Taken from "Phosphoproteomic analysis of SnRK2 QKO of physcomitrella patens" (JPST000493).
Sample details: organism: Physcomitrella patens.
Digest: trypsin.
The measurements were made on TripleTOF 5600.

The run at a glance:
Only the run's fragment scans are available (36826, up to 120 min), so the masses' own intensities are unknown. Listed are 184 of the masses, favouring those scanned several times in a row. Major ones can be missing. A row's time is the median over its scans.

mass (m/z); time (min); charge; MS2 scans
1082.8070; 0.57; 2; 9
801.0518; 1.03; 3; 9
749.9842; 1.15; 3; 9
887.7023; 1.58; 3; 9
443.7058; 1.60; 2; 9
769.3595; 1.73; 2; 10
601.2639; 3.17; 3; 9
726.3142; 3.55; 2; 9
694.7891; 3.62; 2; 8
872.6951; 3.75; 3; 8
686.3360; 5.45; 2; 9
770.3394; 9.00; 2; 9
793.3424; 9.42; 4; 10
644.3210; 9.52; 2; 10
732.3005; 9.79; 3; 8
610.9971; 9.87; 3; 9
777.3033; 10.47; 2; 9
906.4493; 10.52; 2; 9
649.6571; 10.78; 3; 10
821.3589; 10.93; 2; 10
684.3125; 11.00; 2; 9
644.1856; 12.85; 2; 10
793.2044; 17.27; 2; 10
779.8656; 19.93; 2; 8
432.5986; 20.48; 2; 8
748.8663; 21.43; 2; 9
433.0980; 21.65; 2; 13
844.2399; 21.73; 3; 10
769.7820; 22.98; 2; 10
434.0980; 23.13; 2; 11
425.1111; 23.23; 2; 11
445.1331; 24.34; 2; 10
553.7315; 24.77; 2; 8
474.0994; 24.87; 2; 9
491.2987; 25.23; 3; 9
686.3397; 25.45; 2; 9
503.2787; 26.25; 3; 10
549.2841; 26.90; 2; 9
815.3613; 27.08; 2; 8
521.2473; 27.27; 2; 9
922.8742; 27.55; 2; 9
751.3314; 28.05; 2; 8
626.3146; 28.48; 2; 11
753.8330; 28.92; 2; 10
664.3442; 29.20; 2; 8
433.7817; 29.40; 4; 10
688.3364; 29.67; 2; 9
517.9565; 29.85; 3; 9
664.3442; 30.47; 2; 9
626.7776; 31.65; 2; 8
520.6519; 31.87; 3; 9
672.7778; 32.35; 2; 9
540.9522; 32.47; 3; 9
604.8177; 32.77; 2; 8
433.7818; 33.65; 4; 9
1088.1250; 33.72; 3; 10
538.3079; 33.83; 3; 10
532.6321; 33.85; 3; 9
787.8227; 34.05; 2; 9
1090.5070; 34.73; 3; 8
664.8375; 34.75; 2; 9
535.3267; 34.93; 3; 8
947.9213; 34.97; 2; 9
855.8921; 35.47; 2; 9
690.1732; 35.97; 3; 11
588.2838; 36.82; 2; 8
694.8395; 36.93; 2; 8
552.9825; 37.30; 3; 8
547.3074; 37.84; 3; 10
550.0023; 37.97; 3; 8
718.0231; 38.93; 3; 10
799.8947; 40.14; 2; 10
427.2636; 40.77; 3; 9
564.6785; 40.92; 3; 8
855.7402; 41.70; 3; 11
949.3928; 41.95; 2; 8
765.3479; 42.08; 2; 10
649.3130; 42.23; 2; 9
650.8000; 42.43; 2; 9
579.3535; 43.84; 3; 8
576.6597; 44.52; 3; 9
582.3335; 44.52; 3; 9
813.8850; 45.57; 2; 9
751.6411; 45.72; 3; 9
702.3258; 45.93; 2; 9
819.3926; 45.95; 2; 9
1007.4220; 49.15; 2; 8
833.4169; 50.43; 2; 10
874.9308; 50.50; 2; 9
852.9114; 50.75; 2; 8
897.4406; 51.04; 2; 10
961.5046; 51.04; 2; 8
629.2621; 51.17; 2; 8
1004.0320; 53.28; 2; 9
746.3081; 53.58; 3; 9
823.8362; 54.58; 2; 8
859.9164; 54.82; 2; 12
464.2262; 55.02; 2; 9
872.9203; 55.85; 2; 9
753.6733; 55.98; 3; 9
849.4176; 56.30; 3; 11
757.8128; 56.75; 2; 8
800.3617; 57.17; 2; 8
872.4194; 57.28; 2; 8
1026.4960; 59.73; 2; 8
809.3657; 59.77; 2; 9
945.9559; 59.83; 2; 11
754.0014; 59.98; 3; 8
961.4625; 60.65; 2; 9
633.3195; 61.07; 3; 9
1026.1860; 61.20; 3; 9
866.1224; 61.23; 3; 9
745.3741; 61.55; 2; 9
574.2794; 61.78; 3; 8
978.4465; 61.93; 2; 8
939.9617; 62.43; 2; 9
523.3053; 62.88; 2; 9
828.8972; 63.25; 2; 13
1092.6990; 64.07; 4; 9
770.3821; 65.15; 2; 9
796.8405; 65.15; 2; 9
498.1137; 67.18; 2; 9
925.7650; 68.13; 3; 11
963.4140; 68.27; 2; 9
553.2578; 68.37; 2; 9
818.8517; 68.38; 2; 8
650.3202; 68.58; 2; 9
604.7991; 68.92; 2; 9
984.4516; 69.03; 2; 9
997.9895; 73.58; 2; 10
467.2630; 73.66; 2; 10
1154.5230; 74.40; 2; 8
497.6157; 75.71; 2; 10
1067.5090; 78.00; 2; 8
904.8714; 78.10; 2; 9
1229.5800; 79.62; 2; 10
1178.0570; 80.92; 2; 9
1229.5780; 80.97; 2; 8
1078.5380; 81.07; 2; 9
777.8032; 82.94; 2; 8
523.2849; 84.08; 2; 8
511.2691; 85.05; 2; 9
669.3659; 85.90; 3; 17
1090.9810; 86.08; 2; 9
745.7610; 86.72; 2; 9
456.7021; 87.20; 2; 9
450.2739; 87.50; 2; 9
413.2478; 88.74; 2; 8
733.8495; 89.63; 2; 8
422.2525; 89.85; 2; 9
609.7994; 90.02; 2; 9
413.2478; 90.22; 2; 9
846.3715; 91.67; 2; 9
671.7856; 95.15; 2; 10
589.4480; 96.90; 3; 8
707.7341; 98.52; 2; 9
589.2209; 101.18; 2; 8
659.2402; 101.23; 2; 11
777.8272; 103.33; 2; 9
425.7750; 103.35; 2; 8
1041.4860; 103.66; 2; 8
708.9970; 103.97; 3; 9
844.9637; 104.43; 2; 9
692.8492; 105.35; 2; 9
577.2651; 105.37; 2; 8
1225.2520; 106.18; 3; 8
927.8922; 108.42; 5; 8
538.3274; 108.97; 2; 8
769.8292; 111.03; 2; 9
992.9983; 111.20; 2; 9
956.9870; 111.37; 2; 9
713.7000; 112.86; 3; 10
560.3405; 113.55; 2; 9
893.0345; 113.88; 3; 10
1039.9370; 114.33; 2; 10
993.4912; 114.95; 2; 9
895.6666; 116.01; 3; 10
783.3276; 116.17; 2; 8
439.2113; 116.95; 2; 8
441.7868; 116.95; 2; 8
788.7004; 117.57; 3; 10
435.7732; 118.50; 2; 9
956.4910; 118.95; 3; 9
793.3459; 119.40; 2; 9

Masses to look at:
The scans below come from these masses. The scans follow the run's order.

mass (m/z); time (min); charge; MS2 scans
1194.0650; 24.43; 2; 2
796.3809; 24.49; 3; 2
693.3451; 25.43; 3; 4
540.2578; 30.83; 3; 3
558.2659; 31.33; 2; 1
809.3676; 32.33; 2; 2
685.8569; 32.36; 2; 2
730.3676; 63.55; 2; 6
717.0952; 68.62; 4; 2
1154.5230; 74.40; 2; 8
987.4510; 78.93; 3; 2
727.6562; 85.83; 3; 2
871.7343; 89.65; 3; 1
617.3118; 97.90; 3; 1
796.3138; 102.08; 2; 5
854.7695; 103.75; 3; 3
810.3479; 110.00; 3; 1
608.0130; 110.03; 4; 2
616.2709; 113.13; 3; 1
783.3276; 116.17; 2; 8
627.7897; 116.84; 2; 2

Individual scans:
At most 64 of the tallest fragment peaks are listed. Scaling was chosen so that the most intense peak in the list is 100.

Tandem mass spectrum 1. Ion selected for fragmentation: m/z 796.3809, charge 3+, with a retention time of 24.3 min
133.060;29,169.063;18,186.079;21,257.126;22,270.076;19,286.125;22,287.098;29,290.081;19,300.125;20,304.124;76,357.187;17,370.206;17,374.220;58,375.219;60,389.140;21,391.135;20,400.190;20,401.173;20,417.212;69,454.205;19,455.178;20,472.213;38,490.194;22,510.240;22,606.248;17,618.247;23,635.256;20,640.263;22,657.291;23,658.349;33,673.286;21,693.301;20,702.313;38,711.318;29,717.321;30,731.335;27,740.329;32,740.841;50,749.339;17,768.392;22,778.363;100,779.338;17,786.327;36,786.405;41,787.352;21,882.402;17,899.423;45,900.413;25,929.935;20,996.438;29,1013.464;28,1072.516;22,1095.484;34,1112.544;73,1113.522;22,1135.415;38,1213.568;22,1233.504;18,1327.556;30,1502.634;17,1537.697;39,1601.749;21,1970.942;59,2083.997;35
Best match: GQNTAGQEINVTC[+57.0215]EVQQLLGNN
Probability: 99%
Assigned peaks:
133.060 y1+
169.063 b2-NH3+
287.098 y3-NH3+
290.081 int(C[+57.0215]E)
300.125 b3+
304.124 y3+
370.206 int(QQL)
400.190 y4-NH3+
401.173 b4+
417.212 y4+
454.205 b5-H2O+
472.213 b5+
490.194 int(VTC[+57.0215]E)
640.263 b7-NH3+
657.291 b7+
658.349 y6+
786.327 b8+
786.405 y7+
882.402 b9-NH3+
899.423 b9+
996.438 b10-NH3+
1013.464 b10+
1112.544 b11+
1213.568 b12+
1502.634 b14+
1601.749 b15+
1970.942 b18+
2083.997 b19+

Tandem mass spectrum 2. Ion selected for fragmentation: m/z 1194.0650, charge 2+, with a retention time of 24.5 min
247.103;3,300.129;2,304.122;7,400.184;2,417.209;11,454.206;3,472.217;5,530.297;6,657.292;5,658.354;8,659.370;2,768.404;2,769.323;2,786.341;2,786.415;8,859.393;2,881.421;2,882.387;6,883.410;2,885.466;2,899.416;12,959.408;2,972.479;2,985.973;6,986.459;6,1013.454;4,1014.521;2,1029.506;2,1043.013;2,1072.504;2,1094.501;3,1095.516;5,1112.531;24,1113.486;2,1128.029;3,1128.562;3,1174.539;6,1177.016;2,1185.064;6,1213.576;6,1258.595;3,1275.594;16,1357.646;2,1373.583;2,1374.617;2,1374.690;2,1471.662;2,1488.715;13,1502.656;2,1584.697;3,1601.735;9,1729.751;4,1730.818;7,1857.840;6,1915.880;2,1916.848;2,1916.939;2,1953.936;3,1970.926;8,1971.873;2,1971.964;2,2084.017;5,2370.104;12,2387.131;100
The same neutral mass as scan 1, at another charge and at about the same time. Shared peaks include scan 1's b14+, b15+, b18+, b19+, y3+, y4+, y6+ and y7+.
Best match: GQNTAGQEINVTC[+57.0215]EVQQLLGNN
Probability: 99%
Assigned peaks:
247.103 y2+
300.129 b3+
304.122 y3+
400.184 y4-NH3+
417.209 y4+
454.206 b5-H2O+
472.217 b5+
530.297 y5+
657.292 b7+
658.354 y6+
769.323 b8-NH3+
786.341 b8+
786.415 y7+
881.421 b9-H2O+
882.387 b9-NH3+
885.466 y8+
899.416 b9+
1013.454 b10+
1014.521 y9+
1094.501 b11-H2O+
1095.516 b11-NH3+
1112.531 b11+
1174.539 y10+
1185.064 prec-H2O++
1213.576 b12+
1258.595 y11-NH3+
1275.594 y11+
1357.646 y12-NH3+
1374.690 y12+
1471.662 y13-NH3+
1488.715 y13+
1502.656 b14+
1584.697 b15-NH3+
1601.735 b15+
1729.751 b16+
1730.818 y15+
1857.840 b17+
1915.880 y17+
1953.936 b18-NH3+
1970.926 b18+
2084.017 b19+
2387.131 prec+

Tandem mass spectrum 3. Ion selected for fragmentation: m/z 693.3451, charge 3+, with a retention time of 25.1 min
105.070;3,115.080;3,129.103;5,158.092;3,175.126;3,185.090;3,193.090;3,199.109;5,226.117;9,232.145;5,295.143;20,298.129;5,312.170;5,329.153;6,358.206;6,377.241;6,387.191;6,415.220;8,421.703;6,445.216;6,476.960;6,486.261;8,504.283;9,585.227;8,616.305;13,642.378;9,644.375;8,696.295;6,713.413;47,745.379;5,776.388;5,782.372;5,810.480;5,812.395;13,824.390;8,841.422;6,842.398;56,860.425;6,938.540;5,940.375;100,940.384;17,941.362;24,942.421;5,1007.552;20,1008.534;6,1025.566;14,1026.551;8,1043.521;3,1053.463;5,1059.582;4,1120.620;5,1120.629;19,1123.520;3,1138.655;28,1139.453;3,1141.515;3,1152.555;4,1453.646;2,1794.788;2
Best match: KVSEVVAPQSIPEEVS[+79.9663]SGR
Probability: 45%
Close rivals: KVSEVVAPQSIPEEVSS[+79.9663]GR [40%]
These differ only in where the modification sits.
Assigned peaks under the best match:
158.092 y1-NH3+
232.145 y2+
415.220 int(VSEV)
421.703 y8-H3PO4++
504.283 b10-H2O++
616.305 y6-H3PO4+
642.378 b6+
713.413 b7+
810.480 b8+
842.398 y8-H3PO4+
938.540 b9+
940.375 y8+
1007.552 b10-H2O+
1008.534 b10-NH3+
1025.566 b10+
1053.463 y9+
1120.629 b11-H2O+
1138.655 b11+

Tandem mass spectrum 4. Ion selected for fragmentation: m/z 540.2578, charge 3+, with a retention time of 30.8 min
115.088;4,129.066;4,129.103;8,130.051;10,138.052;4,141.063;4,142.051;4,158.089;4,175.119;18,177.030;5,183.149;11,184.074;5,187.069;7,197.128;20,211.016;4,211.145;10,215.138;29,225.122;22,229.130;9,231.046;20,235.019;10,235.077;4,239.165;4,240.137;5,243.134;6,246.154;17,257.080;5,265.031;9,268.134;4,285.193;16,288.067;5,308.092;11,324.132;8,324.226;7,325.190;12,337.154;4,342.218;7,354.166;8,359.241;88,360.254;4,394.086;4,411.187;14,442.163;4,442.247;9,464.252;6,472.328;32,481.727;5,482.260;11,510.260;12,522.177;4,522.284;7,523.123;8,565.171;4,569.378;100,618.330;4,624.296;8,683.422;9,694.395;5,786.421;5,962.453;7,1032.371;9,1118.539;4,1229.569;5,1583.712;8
Best match: ELEGVC[+305.0682]NPIIAR
Probability: 90%
Assigned peaks:
175.119 y1+
183.149 int(PI-CO)
211.145 int(PI)
215.138 a2+
225.122 b2-H2O+
229.130 y2-NH3+
243.134 b2+
246.154 y2+
285.193 y5++
325.190 int(NPI)
342.218 y6++
354.166 b3-H2O+
359.241 y3+
411.187 b4-H2O+
472.328 y4+
510.260 b5-H2O+
569.378 y5+
624.296 y9++
683.422 y6+
1032.371 b7-H2O+

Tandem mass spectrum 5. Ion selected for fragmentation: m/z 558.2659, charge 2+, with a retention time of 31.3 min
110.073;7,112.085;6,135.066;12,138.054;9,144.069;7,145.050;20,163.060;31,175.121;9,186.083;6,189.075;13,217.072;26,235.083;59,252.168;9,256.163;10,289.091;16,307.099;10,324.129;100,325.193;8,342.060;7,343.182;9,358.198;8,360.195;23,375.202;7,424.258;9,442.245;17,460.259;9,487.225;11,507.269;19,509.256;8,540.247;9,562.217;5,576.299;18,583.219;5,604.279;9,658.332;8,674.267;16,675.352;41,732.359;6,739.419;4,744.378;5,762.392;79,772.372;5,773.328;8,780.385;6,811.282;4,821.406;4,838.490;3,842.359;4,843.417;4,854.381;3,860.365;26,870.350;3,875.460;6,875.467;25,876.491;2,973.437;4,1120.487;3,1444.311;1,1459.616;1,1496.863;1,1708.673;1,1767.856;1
Best match: AALSVS[+79.9663]FGQR
Probability: 99%
Assigned peaks:
112.085 immonium R-NH3
175.121 y1+
256.163 b3+
325.193 b4-H2O+
360.195 y3+
424.258 b5-H2O+
487.225 y8++
507.269 y4+
576.299 y5-H3PO4+
674.267 y5+
675.352 y6-H3PO4+
762.392 y7-H3PO4+
773.328 y6+
842.359 y7-H2O+
843.417 b9-H3PO4+
860.365 y7+
875.467 y8-H3PO4+
973.437 y8+

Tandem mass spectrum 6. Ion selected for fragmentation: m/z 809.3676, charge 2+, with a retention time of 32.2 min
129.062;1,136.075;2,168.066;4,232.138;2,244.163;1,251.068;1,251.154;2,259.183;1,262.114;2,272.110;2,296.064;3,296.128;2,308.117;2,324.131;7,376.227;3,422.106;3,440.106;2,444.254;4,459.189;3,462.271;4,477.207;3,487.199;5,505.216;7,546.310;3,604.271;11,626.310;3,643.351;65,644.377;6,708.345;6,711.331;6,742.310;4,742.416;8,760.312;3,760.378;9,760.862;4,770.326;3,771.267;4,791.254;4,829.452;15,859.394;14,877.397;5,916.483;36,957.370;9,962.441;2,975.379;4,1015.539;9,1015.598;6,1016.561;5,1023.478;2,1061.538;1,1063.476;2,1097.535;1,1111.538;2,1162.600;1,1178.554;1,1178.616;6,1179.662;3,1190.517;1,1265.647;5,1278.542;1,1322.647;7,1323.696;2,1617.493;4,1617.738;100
Best match: S[+79.9663]GAGSYVSSVPSNLGR
Probability: 99%
Assigned peaks:
136.075 immonium Y
232.138 y2+
296.064 b3+
422.106 b5-H2O+
604.271 b7-H3PO4+
643.351 y6+
742.416 y7+
760.378 prec-H3PO4++
771.267 b8-H2O+
829.452 y8+
877.397 b10-H3PO4+
916.483 y9+
957.370 b10-H2O+
975.379 b10+
1178.616 y11+
1265.647 y12+

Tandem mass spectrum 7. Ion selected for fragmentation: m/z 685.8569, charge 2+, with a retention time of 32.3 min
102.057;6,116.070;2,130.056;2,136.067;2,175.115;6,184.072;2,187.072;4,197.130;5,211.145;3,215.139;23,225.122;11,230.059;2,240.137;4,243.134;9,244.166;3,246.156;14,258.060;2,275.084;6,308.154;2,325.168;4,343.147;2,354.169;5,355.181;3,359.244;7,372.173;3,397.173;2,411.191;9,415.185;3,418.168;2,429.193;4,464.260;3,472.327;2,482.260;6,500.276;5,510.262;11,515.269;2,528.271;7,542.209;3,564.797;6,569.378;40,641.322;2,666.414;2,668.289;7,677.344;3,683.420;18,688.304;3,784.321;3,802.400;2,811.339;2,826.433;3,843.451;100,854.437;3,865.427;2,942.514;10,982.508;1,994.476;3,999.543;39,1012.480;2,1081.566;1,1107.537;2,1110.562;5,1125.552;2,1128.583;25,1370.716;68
Relative to scan 4, the neutral mass is about 248.05 Da lighter. Shared peaks include scan 4's b2+, y2+, y3+, y4+, y5+ and y6+. Shifted by that mass, divided by the ion's charge: scan 4's y9++ to 500.276.
Best match: ELEGVC[+57.0215]NPIIAR
Probability: 99%
Assigned peaks:
187.072 int(EG)
211.145 int(PI)
215.139 a2+
225.122 b2-H2O+
243.134 b2+
246.156 y2+
275.084 int(C[+57.0215]N)
354.169 b3-H2O+
359.244 y3+
372.173 b3+
411.191 b4-H2O+
429.193 b4+
472.327 y4+
500.276 y9++
510.262 b5-H2O+
528.271 b5+
564.797 y10++
569.378 y5+
677.344 prec-NH3++
683.420 y6+
688.304 b6+
784.321 b7-H2O+
826.433 y7-NH3+
843.451 y7+
942.514 y8+
982.508 y9-NH3+
994.476 b9-H2O+
999.543 y9+
1012.480 b9+
1107.537 b10-H2O+
1110.562 y10-H2O+
1125.552 b10+
1128.583 y10+
1370.716 prec+

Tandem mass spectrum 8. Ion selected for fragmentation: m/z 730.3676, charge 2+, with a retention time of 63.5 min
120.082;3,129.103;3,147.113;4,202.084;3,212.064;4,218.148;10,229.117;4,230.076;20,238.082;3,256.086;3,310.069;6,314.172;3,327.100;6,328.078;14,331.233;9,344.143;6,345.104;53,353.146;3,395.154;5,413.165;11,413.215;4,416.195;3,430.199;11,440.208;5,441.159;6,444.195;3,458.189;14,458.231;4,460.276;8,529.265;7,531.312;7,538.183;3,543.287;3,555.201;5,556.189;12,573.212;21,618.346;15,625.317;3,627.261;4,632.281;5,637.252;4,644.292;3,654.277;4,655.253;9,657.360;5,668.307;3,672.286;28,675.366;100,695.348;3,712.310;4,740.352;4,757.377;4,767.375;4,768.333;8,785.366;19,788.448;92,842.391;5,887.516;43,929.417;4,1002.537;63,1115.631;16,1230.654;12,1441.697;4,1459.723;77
Best match: DNDLDVLGSAELAK
Probability: 99%
Assigned peaks:
129.103 y1-H2O+
147.113 y1+
202.084 a2+
212.064 b2-H2O+
218.148 y2+
229.117 int(DL)
230.076 b2+
314.172 int(AEL)
328.078 b3-NH3+
331.233 y3+
344.143 int(DLD)
345.104 b3+
441.159 b4-NH3+
458.189 b4+
460.276 y4+
531.312 y5+
555.201 b5-H2O+
556.189 b5-NH3+
573.212 b5+
618.346 y6+
654.277 b6-H2O+
655.253 b6-NH3+
657.360 y7-H2O+
672.286 b6+
675.366 y7+
768.333 b7-NH3+
785.366 b7+
788.448 y8+
842.391 b8+
887.516 y9+
929.417 b9+
1002.537 y10+
1115.631 y11+
1230.654 y12+
1459.723 prec+

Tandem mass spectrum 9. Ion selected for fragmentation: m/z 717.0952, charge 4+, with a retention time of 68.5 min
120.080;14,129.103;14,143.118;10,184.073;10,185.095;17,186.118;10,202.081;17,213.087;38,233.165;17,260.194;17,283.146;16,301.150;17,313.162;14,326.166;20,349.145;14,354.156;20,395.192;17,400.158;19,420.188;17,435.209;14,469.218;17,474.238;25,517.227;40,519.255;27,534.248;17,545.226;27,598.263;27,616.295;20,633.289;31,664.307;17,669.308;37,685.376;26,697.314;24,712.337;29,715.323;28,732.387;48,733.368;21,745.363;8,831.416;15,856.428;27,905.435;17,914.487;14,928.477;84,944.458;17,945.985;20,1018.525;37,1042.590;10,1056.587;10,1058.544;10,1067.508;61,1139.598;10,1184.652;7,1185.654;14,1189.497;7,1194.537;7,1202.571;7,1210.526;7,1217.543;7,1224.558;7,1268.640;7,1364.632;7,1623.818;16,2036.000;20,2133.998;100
Best match: GGVSNFAVPDLS[+79.9663]GTNGQGAKPFSHAEIK
Probability: 65%
Close rivals: GGVSNFAVPDLSGT[+79.9663]NGQGAKPFSHAEIK [25%]; anything else [10%]
These differ only in where the modification sits.
Assigned peaks under the best match:
120.080 immonium F
129.103 y1-H2O+
186.118 y3-H2O++
260.194 y2+
301.150 b4+
420.188 int(SNFA)
469.218 int(PFSH)
545.226 b6-NH3+
633.289 b7+
685.376 y13++
733.368 y14-H2O++
928.477 y8+
944.458 b10+
1018.525 y20-H3PO4++
1056.587 y9+
1067.508 y20++
1184.652 y11+
1194.537 b24-H2O++
1623.818 y16-H2O+
2036.000 y20-H3PO4+
2133.998 y20+

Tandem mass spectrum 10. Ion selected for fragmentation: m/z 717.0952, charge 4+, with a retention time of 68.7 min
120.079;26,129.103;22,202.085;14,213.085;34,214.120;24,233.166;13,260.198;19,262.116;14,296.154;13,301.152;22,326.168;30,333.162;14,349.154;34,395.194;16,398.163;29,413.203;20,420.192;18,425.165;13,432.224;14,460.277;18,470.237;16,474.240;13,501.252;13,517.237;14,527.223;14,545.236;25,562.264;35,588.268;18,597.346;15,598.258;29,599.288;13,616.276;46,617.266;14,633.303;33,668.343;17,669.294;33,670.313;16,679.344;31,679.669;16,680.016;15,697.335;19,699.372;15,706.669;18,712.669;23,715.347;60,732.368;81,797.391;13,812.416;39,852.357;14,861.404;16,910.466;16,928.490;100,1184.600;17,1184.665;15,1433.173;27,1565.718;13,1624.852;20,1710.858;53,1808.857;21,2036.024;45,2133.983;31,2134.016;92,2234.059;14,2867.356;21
Best match: GGVSNFAVPDLSGT[+79.9663]NGQGAKPFSHAEIK
Probability: 90%
Assigned peaks:
120.079 immonium F
129.103 y1-H2O+
202.085 int(SN)
214.120 b3+
260.198 y2+
301.152 b4+
349.154 int(SNF)
398.163 b5-NH3+
413.203 int(PDLS)
420.192 int(SNFA)
432.224 int(NFAV)
460.277 y4+
545.236 b6-NH3+
562.264 b6+
597.346 y5+
616.276 b7-NH3+
633.303 b7+
715.347 b8-NH3+
732.368 b8+
812.416 y16-H3PO4++
861.404 y16++
910.466 y8-H2O+
928.490 y8+
1184.665 y11+
1710.858 y17-H3PO4+
1808.857 y17+
2036.024 y20-H3PO4+
2133.983 y20+

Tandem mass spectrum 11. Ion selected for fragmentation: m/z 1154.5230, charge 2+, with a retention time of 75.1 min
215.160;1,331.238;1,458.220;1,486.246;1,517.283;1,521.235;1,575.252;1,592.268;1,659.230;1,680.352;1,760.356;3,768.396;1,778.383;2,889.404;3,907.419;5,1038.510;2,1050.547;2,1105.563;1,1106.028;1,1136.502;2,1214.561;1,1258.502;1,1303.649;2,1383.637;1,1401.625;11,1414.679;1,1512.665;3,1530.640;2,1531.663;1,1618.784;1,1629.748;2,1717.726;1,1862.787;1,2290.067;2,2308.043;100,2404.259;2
Best match: FGASSAASVEPSS[+79.9663]PVSSYADALK
Probability: 70%
Close rivals: FGASSAASVEPS[+79.9663]SPVSSYADALK [20%]
These differ only in where the modification sits.
Assigned peaks under the best match:
331.238 y3+
521.235 b6+
592.268 b7+
680.352 y6+
760.356 b9-H2O+
778.383 b9+
889.404 b10-H2O+
907.419 b10+
1050.547 y10+
1258.502 b13+
1303.649 y13-H3PO4+
1383.637 y13-H2O+
1401.625 y13+
1512.665 y14-H2O+
1618.784 y16-H3PO4+
1629.748 y15+
1862.787 b19+
2308.043 prec+

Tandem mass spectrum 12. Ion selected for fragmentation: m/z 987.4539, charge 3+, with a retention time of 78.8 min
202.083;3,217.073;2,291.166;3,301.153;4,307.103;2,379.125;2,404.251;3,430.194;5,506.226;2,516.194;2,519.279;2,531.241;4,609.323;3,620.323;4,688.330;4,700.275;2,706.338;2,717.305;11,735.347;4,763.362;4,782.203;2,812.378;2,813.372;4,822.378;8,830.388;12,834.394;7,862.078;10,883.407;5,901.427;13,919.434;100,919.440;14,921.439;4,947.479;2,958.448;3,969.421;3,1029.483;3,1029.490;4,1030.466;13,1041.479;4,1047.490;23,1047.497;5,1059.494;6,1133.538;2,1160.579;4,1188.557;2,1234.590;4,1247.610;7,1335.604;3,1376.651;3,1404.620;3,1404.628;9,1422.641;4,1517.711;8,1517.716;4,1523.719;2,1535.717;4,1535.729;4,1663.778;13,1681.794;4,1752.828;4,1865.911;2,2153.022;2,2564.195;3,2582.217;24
Best match: SNVETGEIAGTFESIQPSDTDLGS[+79.9663]KAPK with an M+2 precursor
Probability: 40%
Close rivals: SNVETGEIAGTFESIQPS[+79.9663]DTDLGSKAPK with an M+2 precursor [20%]; SNVETGEIAGTFESIQ[+0.9840]PS[+79.9663]DTDLGSKAPK with an M+1 precursor [20%]; SNVETGEIAGTFESIQPSDT[+79.9663]DLGSKAPK with an M+2 precursor [10%]
Assigned peaks under the best match:
202.083 b2+
301.153 b3+
430.194 b4+
516.194 int(PSDTD)
531.241 b5+
700.275 b7-NH3+
717.305 b7+
812.378 y15++
830.388 b8+
901.427 b9+
958.448 b10+
1029.483 y19++
1041.479 b11-H2O+
1059.494 b11+
1188.557 b12-H2O+
1335.604 b13+
1404.628 b14-H2O+
1422.641 b14+
1517.711 b15-H2O+
1535.717 b15+
1663.778 b16+

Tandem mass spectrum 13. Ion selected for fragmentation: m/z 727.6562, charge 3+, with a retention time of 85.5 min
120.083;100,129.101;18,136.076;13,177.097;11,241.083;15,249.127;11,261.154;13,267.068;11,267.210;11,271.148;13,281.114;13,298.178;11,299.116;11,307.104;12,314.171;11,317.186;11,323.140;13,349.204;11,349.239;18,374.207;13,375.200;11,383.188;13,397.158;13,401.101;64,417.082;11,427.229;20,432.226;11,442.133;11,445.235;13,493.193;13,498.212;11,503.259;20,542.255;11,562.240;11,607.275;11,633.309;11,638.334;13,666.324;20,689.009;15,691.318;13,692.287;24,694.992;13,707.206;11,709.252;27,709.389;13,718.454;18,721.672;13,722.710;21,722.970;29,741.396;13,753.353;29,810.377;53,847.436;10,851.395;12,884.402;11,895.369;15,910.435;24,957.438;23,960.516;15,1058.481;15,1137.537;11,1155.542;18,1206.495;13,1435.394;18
Best match: PSLEPSTS[+79.9663]FPTFGSYAGNNK
Probability: 40%
Close rivals: PSLEPS[+79.9663]TSFPTFGSYAGNNK [40%]; PSLEPST[+79.9663]SFPTFGSYAGNNK [15%]
These differ only in where the modification sits.
Assigned peaks under the best match:
120.083 immonium F
129.101 y1-H2O+
136.076 immonium Y
261.154 y2+
298.178 b3+
375.200 y3+
432.226 y4+
503.259 y5+
666.324 y6+
694.992 prec-H3PO4+++
753.353 y7+
810.377 y8+
957.438 y9+
1058.481 y10+
1137.537 y11-H2O+
1155.542 y11+
1206.495 b11-H2O+

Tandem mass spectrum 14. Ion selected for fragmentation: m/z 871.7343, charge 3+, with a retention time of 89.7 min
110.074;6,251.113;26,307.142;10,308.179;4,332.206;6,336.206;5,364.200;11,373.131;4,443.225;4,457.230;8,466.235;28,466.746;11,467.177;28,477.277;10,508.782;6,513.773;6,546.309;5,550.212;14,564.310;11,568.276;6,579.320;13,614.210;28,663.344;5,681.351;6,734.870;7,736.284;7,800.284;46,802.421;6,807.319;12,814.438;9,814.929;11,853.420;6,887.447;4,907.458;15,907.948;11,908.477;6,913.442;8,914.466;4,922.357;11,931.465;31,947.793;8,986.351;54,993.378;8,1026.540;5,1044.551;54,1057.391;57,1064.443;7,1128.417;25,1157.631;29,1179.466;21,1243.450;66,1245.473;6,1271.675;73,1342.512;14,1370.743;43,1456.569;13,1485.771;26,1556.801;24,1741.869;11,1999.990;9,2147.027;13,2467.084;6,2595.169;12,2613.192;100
Best match: [+42.0106]-AHIISHTEILNVDAADAWM[+15.9949]C[+57.0215]C[+57.0215]K
Probability: 99%
Assigned peaks:
110.074 immonium H
251.113 b2+
307.142 y2+
336.206 a3+
364.200 b3+
457.230 b8-H2O++
466.235 b8++
467.177 y3+
477.277 b4+
513.773 b9-H2O++
546.309 b5-H2O+
550.212 y4-CH4SO+
564.310 b5+
579.320 b10++
614.210 y4+
734.870 b13-NH3++
800.284 y5+
802.421 b7+
814.438 b15++
907.458 b17++
913.442 b8-H2O+
922.357 y7-CH4SO+
931.465 b8+
986.351 y7+
1026.540 b9-H2O+
1044.551 b9+
1057.391 y8+
1128.417 y9+
1157.631 b10+
1243.450 y10+
1271.675 b11+
1342.512 y11+
1370.743 b12+
1456.569 y12+
1485.771 b13+
1556.801 b14+
1999.990 b18+
2147.027 b19+
2467.084 b21+
2613.192 prec+

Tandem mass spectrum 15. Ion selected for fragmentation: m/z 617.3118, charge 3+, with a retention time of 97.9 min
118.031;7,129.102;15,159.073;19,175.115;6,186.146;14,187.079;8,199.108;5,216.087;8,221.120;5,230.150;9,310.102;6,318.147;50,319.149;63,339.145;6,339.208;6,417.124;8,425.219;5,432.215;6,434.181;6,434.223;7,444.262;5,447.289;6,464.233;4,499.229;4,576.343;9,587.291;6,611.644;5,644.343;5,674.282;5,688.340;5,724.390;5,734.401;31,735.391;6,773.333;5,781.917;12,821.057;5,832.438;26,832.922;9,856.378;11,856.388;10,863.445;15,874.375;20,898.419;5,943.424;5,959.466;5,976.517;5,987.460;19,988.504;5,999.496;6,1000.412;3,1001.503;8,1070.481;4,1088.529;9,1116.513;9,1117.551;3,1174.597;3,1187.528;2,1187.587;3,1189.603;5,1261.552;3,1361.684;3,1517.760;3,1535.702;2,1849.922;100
Best match: DATDDRVTIESAEATKK
Probability: 99%
Assigned peaks:
129.102 y1-H2O+
447.289 y4+
576.343 y5+
611.644 prec-NH3+++
674.282 b6+
724.390 y13++
734.401 y7+
773.333 b7+
781.917 y14++
832.438 y15++
856.378 b8-H2O+
863.445 y8+
874.375 b8+
976.517 y9+
987.460 b9+
1116.513 b10+

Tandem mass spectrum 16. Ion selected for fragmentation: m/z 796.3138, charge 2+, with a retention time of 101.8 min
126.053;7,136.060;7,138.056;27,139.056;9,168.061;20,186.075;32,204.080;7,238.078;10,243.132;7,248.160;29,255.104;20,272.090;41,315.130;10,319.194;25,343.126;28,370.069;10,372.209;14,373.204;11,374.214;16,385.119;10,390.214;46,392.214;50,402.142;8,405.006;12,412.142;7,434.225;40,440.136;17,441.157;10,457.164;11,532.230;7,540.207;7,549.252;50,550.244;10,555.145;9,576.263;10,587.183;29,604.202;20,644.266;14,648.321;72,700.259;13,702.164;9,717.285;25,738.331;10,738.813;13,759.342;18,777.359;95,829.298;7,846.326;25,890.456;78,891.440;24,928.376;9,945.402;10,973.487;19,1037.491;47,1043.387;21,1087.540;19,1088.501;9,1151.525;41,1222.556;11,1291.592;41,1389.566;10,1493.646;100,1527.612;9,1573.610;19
Best match: S[+79.9663]DSANM[+15.9949]LEVDDATK
Probability: 65%
Close rivals: SDS[+79.9663]ANM[+15.9949]LEVDDATK [35%]
These differ only in where the modification sits.
Assigned peaks under the best match:
248.160 y2+
272.090 b3-H3PO4+
319.194 y3+
343.126 b4-H3PO4+
370.069 b3+
434.225 y4+
457.164 b5-H3PO4+
532.230 y5-NH3+
549.252 y5+
555.145 b5+
576.263 y10++
604.202 b6-H3PO4+
648.321 y6+
717.285 b7-H3PO4+
759.342 y7-H2O+
777.359 y7+
846.326 b8-H3PO4+
890.456 y8+
945.402 b9-H3PO4+
973.487 y9-CH4SO+
1037.491 y9+
1043.387 b9+
1151.525 y10+
1222.556 y11+
1291.592 y12-H2O+

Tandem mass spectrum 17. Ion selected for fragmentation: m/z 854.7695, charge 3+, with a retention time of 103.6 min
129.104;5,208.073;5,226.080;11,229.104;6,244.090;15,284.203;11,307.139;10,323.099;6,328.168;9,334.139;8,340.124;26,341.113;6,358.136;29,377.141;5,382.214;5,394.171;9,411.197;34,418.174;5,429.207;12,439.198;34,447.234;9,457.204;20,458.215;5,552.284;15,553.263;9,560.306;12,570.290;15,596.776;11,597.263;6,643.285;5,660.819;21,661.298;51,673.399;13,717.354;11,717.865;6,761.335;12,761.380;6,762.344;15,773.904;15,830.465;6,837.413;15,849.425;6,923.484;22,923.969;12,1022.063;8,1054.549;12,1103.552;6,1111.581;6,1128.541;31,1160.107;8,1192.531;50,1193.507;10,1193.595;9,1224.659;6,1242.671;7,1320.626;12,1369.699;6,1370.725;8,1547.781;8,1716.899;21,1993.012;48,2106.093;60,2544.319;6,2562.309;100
Best match: ENNVLFEGILLKPSM[+15.9949]VTPGAEC[+57.0215]K
Probability: 99%
Assigned peaks:
129.104 y1-H2O+
226.080 b2-H2O+
244.090 b2+
307.139 y2+
334.139 int(FEG)
340.124 b3-H2O+
341.113 b3-NH3+
358.136 b3+
418.174 y3-H2O+
429.207 a4+
439.198 b4-H2O+
457.204 b4+
552.284 b5-H2O+
553.263 b5-NH3+
570.290 b5+
596.776 y11++
643.285 y6-H2O+
660.819 y12++
661.298 y6+
717.354 b6+
762.344 y7+
773.904 y14++
923.484 y17++
1111.581 b10-H2O+
1128.541 y11-CH4SO+
1160.107 y21++
1192.531 y11+
1224.659 b11-H2O+
1242.671 b11+
1320.626 y12+
1716.899 y16+
1993.012 y18+
2106.093 y19+

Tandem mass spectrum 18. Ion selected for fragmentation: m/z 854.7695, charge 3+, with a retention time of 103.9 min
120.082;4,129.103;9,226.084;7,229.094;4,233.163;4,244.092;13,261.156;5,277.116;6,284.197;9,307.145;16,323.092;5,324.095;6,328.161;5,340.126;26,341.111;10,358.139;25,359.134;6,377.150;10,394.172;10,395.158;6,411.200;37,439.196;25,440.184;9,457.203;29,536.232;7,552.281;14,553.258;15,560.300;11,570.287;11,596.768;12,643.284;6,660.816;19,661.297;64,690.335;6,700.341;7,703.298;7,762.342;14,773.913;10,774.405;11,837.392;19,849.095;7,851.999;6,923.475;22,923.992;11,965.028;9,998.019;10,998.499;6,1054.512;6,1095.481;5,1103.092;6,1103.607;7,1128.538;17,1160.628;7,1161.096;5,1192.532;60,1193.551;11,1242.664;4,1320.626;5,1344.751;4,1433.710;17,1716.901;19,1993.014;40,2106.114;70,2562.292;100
The same precursor as scan 17 and at about the same time. Recurring here: that scan's y11+, y11++, y12+, y12++, y16+, y17++, y18+ and y19+.
Best match: ENNVLFEGILLKPSM[+15.9949]VTPGAEC[+57.0215]K
Probability: 99%
Assigned peaks:
120.082 immonium F
129.103 y1-H2O+
226.084 b2-H2O+
229.094 int(NN)
244.092 b2+
277.116 int(FE)
284.197 int(GIL)
307.145 y2+
328.161 int(NNV)
340.126 b3-H2O+
341.111 b3-NH3+
358.139 b3+
439.196 b4-H2O+
457.203 b4+
552.281 b5-H2O+
553.258 b5-NH3+
570.287 b5+
596.768 y11++
643.284 y6-H2O+
660.816 y12++
661.297 y6+
762.342 y7+
849.095 prec-NH3+++
923.475 y17++
998.499 b9-H2O+
1095.481 y10+
1103.092 y20++
1128.538 y11-CH4SO+
1192.532 y11+
1242.664 b11+
1320.626 y12+
1433.710 y13+
1716.901 y16+
1993.014 y18+
2106.114 y19+
2562.292 prec+

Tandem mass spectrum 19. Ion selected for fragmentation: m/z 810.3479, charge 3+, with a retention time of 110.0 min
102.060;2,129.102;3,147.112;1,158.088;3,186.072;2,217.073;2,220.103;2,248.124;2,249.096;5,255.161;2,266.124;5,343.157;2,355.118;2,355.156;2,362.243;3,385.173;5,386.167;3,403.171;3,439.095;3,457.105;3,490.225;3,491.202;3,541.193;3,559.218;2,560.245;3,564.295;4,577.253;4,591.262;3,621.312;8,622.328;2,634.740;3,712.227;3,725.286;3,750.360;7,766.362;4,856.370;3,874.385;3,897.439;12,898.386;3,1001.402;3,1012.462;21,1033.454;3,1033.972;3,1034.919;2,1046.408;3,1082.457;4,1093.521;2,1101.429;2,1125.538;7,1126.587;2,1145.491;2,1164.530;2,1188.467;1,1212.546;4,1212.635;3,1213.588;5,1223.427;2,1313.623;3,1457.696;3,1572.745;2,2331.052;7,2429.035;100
Best match: HQHSSS[+79.9663]LDGSTSLDFEGSDSKK
Probability: 75%
Close rivals: HQHSS[+79.9663]SLDGSTSLDFEGSDSKK [10%]; HQHSSSLDGS[+79.9663]TSLDFEGSDSKK [5%]
These differ only in where the modification sits.
Assigned peaks under the best match:
129.102 y1-H2O+
147.112 y1+
249.096 b2-NH3+
266.124 b2+
362.243 y3+
385.173 b3-H2O+
490.225 b4+
560.245 b11-H3PO4++
564.295 y5+
577.253 b5+
621.312 y6+
750.360 y7+
874.385 b8-H3PO4+
897.439 y8+
1012.462 y9+
1033.454 y20-H3PO4++
1082.457 y20++
1125.538 y10+
1313.623 y12+
1457.696 y14+
2429.035 prec+

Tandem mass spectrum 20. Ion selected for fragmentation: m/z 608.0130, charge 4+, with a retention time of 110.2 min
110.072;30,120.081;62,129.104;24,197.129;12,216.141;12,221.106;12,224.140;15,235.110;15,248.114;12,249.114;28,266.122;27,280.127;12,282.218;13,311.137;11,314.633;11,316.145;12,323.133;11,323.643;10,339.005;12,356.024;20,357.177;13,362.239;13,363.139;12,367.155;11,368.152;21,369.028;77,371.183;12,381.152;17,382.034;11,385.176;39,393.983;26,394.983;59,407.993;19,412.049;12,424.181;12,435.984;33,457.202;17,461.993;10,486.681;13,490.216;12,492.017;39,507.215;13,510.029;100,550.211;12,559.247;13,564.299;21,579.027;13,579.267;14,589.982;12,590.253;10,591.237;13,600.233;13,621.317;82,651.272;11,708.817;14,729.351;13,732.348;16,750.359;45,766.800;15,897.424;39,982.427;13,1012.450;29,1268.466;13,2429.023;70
Best match: HQHSS[+79.9663]SLDGSTSLDFEGSDSKK
Probability: 50%
Close rivals: HQHSSS[+79.9663]LDGSTSLDFEGSDSKK [45%]
These differ only in where the modification sits.
Assigned peaks under the best match:
110.072 immonium H
120.081 immonium F
248.114 b2-H2O+
266.122 b2+
280.127 b5-H3PO4++
323.643 b6-H3PO4++
362.239 y3+
385.176 b3-H2O+
486.681 b8++
490.216 b4+
564.299 y5+
600.233 b11-H2O++
621.317 y6+
729.351 y14++
732.348 y7-H2O+
750.359 y7+
766.800 b14++
897.424 y8+
1012.450 y9+
2429.023 prec+

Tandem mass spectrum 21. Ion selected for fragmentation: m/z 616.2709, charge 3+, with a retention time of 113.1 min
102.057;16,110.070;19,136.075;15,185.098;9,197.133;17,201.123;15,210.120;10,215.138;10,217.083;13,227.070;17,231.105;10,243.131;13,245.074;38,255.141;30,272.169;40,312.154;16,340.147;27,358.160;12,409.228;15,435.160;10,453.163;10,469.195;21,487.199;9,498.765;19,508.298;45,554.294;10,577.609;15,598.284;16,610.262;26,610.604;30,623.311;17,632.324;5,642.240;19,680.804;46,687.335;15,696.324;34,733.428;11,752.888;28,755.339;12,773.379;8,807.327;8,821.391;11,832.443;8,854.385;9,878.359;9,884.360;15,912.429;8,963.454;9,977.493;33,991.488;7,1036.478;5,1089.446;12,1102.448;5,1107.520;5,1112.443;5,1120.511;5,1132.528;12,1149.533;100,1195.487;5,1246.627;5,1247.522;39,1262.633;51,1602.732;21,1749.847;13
Best match: EDLEIGDES[+79.9663]RDVHPR
Probability: 99%
Assigned peaks:
110.070 immonium H
217.083 a2+
227.070 b2-H2O+
245.074 b2+
255.141 y2-NH3+
272.169 y2+
340.147 b3-H2O+
358.160 b3+
409.228 y3+
469.195 b4-H2O+
487.199 b4+
508.298 y4+
610.262 prec-H2O+++
610.604 prec-NH3+++
680.804 y11++
696.324 y12-H3PO4++
752.888 y13-H3PO4++
977.493 y8-H3PO4+
1149.533 y10-H3PO4+
1247.522 y10+
1262.633 y11-H3PO4+
1602.732 y13+

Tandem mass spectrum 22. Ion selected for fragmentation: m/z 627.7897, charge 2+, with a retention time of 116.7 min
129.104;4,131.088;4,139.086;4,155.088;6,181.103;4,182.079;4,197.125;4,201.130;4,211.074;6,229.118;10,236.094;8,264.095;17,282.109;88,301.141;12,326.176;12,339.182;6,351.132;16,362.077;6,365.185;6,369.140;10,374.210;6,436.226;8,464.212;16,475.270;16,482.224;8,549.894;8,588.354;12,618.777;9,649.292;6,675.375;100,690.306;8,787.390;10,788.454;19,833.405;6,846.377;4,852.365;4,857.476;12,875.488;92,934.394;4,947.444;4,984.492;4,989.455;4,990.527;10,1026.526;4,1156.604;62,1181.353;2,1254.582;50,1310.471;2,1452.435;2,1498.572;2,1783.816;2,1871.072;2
Best match: S[+79.9663]PDSISITQAR
Probability: 99%
Assigned peaks:
282.109 b3-H3PO4+
362.077 b3-H2O+
369.140 b4-H3PO4+
374.210 y3+
475.270 y4+
482.224 b5-H3PO4+
588.354 y5+
618.777 prec-H2O++
675.375 y6+
788.454 y7+
857.476 y8-H2O+
875.488 y8+
990.527 y9+

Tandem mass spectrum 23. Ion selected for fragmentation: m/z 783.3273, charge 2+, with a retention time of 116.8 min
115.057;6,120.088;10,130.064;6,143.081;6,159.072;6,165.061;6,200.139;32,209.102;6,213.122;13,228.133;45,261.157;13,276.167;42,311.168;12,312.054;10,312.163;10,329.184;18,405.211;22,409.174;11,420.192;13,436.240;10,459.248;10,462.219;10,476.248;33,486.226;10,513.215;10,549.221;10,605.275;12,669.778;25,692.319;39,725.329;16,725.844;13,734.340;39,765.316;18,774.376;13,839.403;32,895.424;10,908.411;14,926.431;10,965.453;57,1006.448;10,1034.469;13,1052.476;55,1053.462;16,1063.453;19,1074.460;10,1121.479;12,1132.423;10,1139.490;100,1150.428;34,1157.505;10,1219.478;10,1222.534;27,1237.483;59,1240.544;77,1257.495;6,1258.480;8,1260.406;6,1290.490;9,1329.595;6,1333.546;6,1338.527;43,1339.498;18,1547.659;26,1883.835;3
Best match: NLTSSGS[+79.9663]FSEAETR
Probability: 98%
Assigned peaks:
200.139 a2+
228.133 b2+
276.167 y2+
311.168 b3-H2O+
329.184 b3+
405.211 y3+
420.192 y7++
476.248 y4+
486.226 b5-NH3+
692.319 y6+
734.340 prec-H3PO4++
839.403 y7+
908.411 y8-H3PO4+
1052.476 y10-H3PO4+
1063.453 b11-H3PO4+
1132.423 y10-H2O+
1139.490 y11-H3PO4+
1150.428 y10+
1219.478 y11-H2O+
1237.483 y11+
1240.544 y12-H3PO4+
1290.490 b12+
1338.527 y12+

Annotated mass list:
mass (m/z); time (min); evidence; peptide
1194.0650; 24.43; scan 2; GQNTAGQEINVTC[+57.0215]EVQQLLGNN
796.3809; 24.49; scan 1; GQNTAGQEINVTC[+57.0215]EVQQLLGNN
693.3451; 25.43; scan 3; KVSEVVAPQSIPEEVS[+79.9663]SGR (site uncertain)
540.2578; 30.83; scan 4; ELEGVC[+305.0682]NPIIAR
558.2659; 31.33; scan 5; AALSVS[+79.9663]FGQR
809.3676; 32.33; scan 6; S[+79.9663]GAGSYVSSVPSNLGR
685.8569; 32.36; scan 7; ELEGVC[+57.0215]NPIIAR
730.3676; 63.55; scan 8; DNDLDVLGSAELAK
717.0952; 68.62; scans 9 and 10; GGVSNFAVPDLSGT[+79.9663]NGQGAKPFSHAEIK
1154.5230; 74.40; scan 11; FGASSAASVEPSS[+79.9663]PVSSYADALK (site uncertain)
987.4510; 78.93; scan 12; SNVETGEIAGTFESIQPSDTDLGS[+79.9663]KAPK with an M+2 precursor (modification uncertain)
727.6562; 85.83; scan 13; PSLEPSTS[+79.9663]FPTFGSYAGNNK (site uncertain)
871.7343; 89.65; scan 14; [+42.0106]-AHIISHTEILNVDAADAWM[+15.9949]C[+57.0215]C[+57.0215]K
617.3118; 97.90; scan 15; DATDDRVTIESAEATKK
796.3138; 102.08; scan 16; S[+79.9663]DSANM[+15.9949]LEVDDATK (site uncertain)
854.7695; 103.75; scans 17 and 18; ENNVLFEGILLKPSM[+15.9949]VTPGAEC[+57.0215]K
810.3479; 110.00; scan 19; HQHSSS[+79.9663]LDGSTSLDFEGSDSKK (site uncertain)
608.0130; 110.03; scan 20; HQHSS[+79.9663]SLDGSTSLDFEGSDSKK (site uncertain)
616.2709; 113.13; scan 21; EDLEIGDES[+79.9663]RDVHPR
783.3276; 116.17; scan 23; NLTSSGS[+79.9663]FSEAETR
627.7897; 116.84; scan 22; S[+79.9663]PDSISITQAR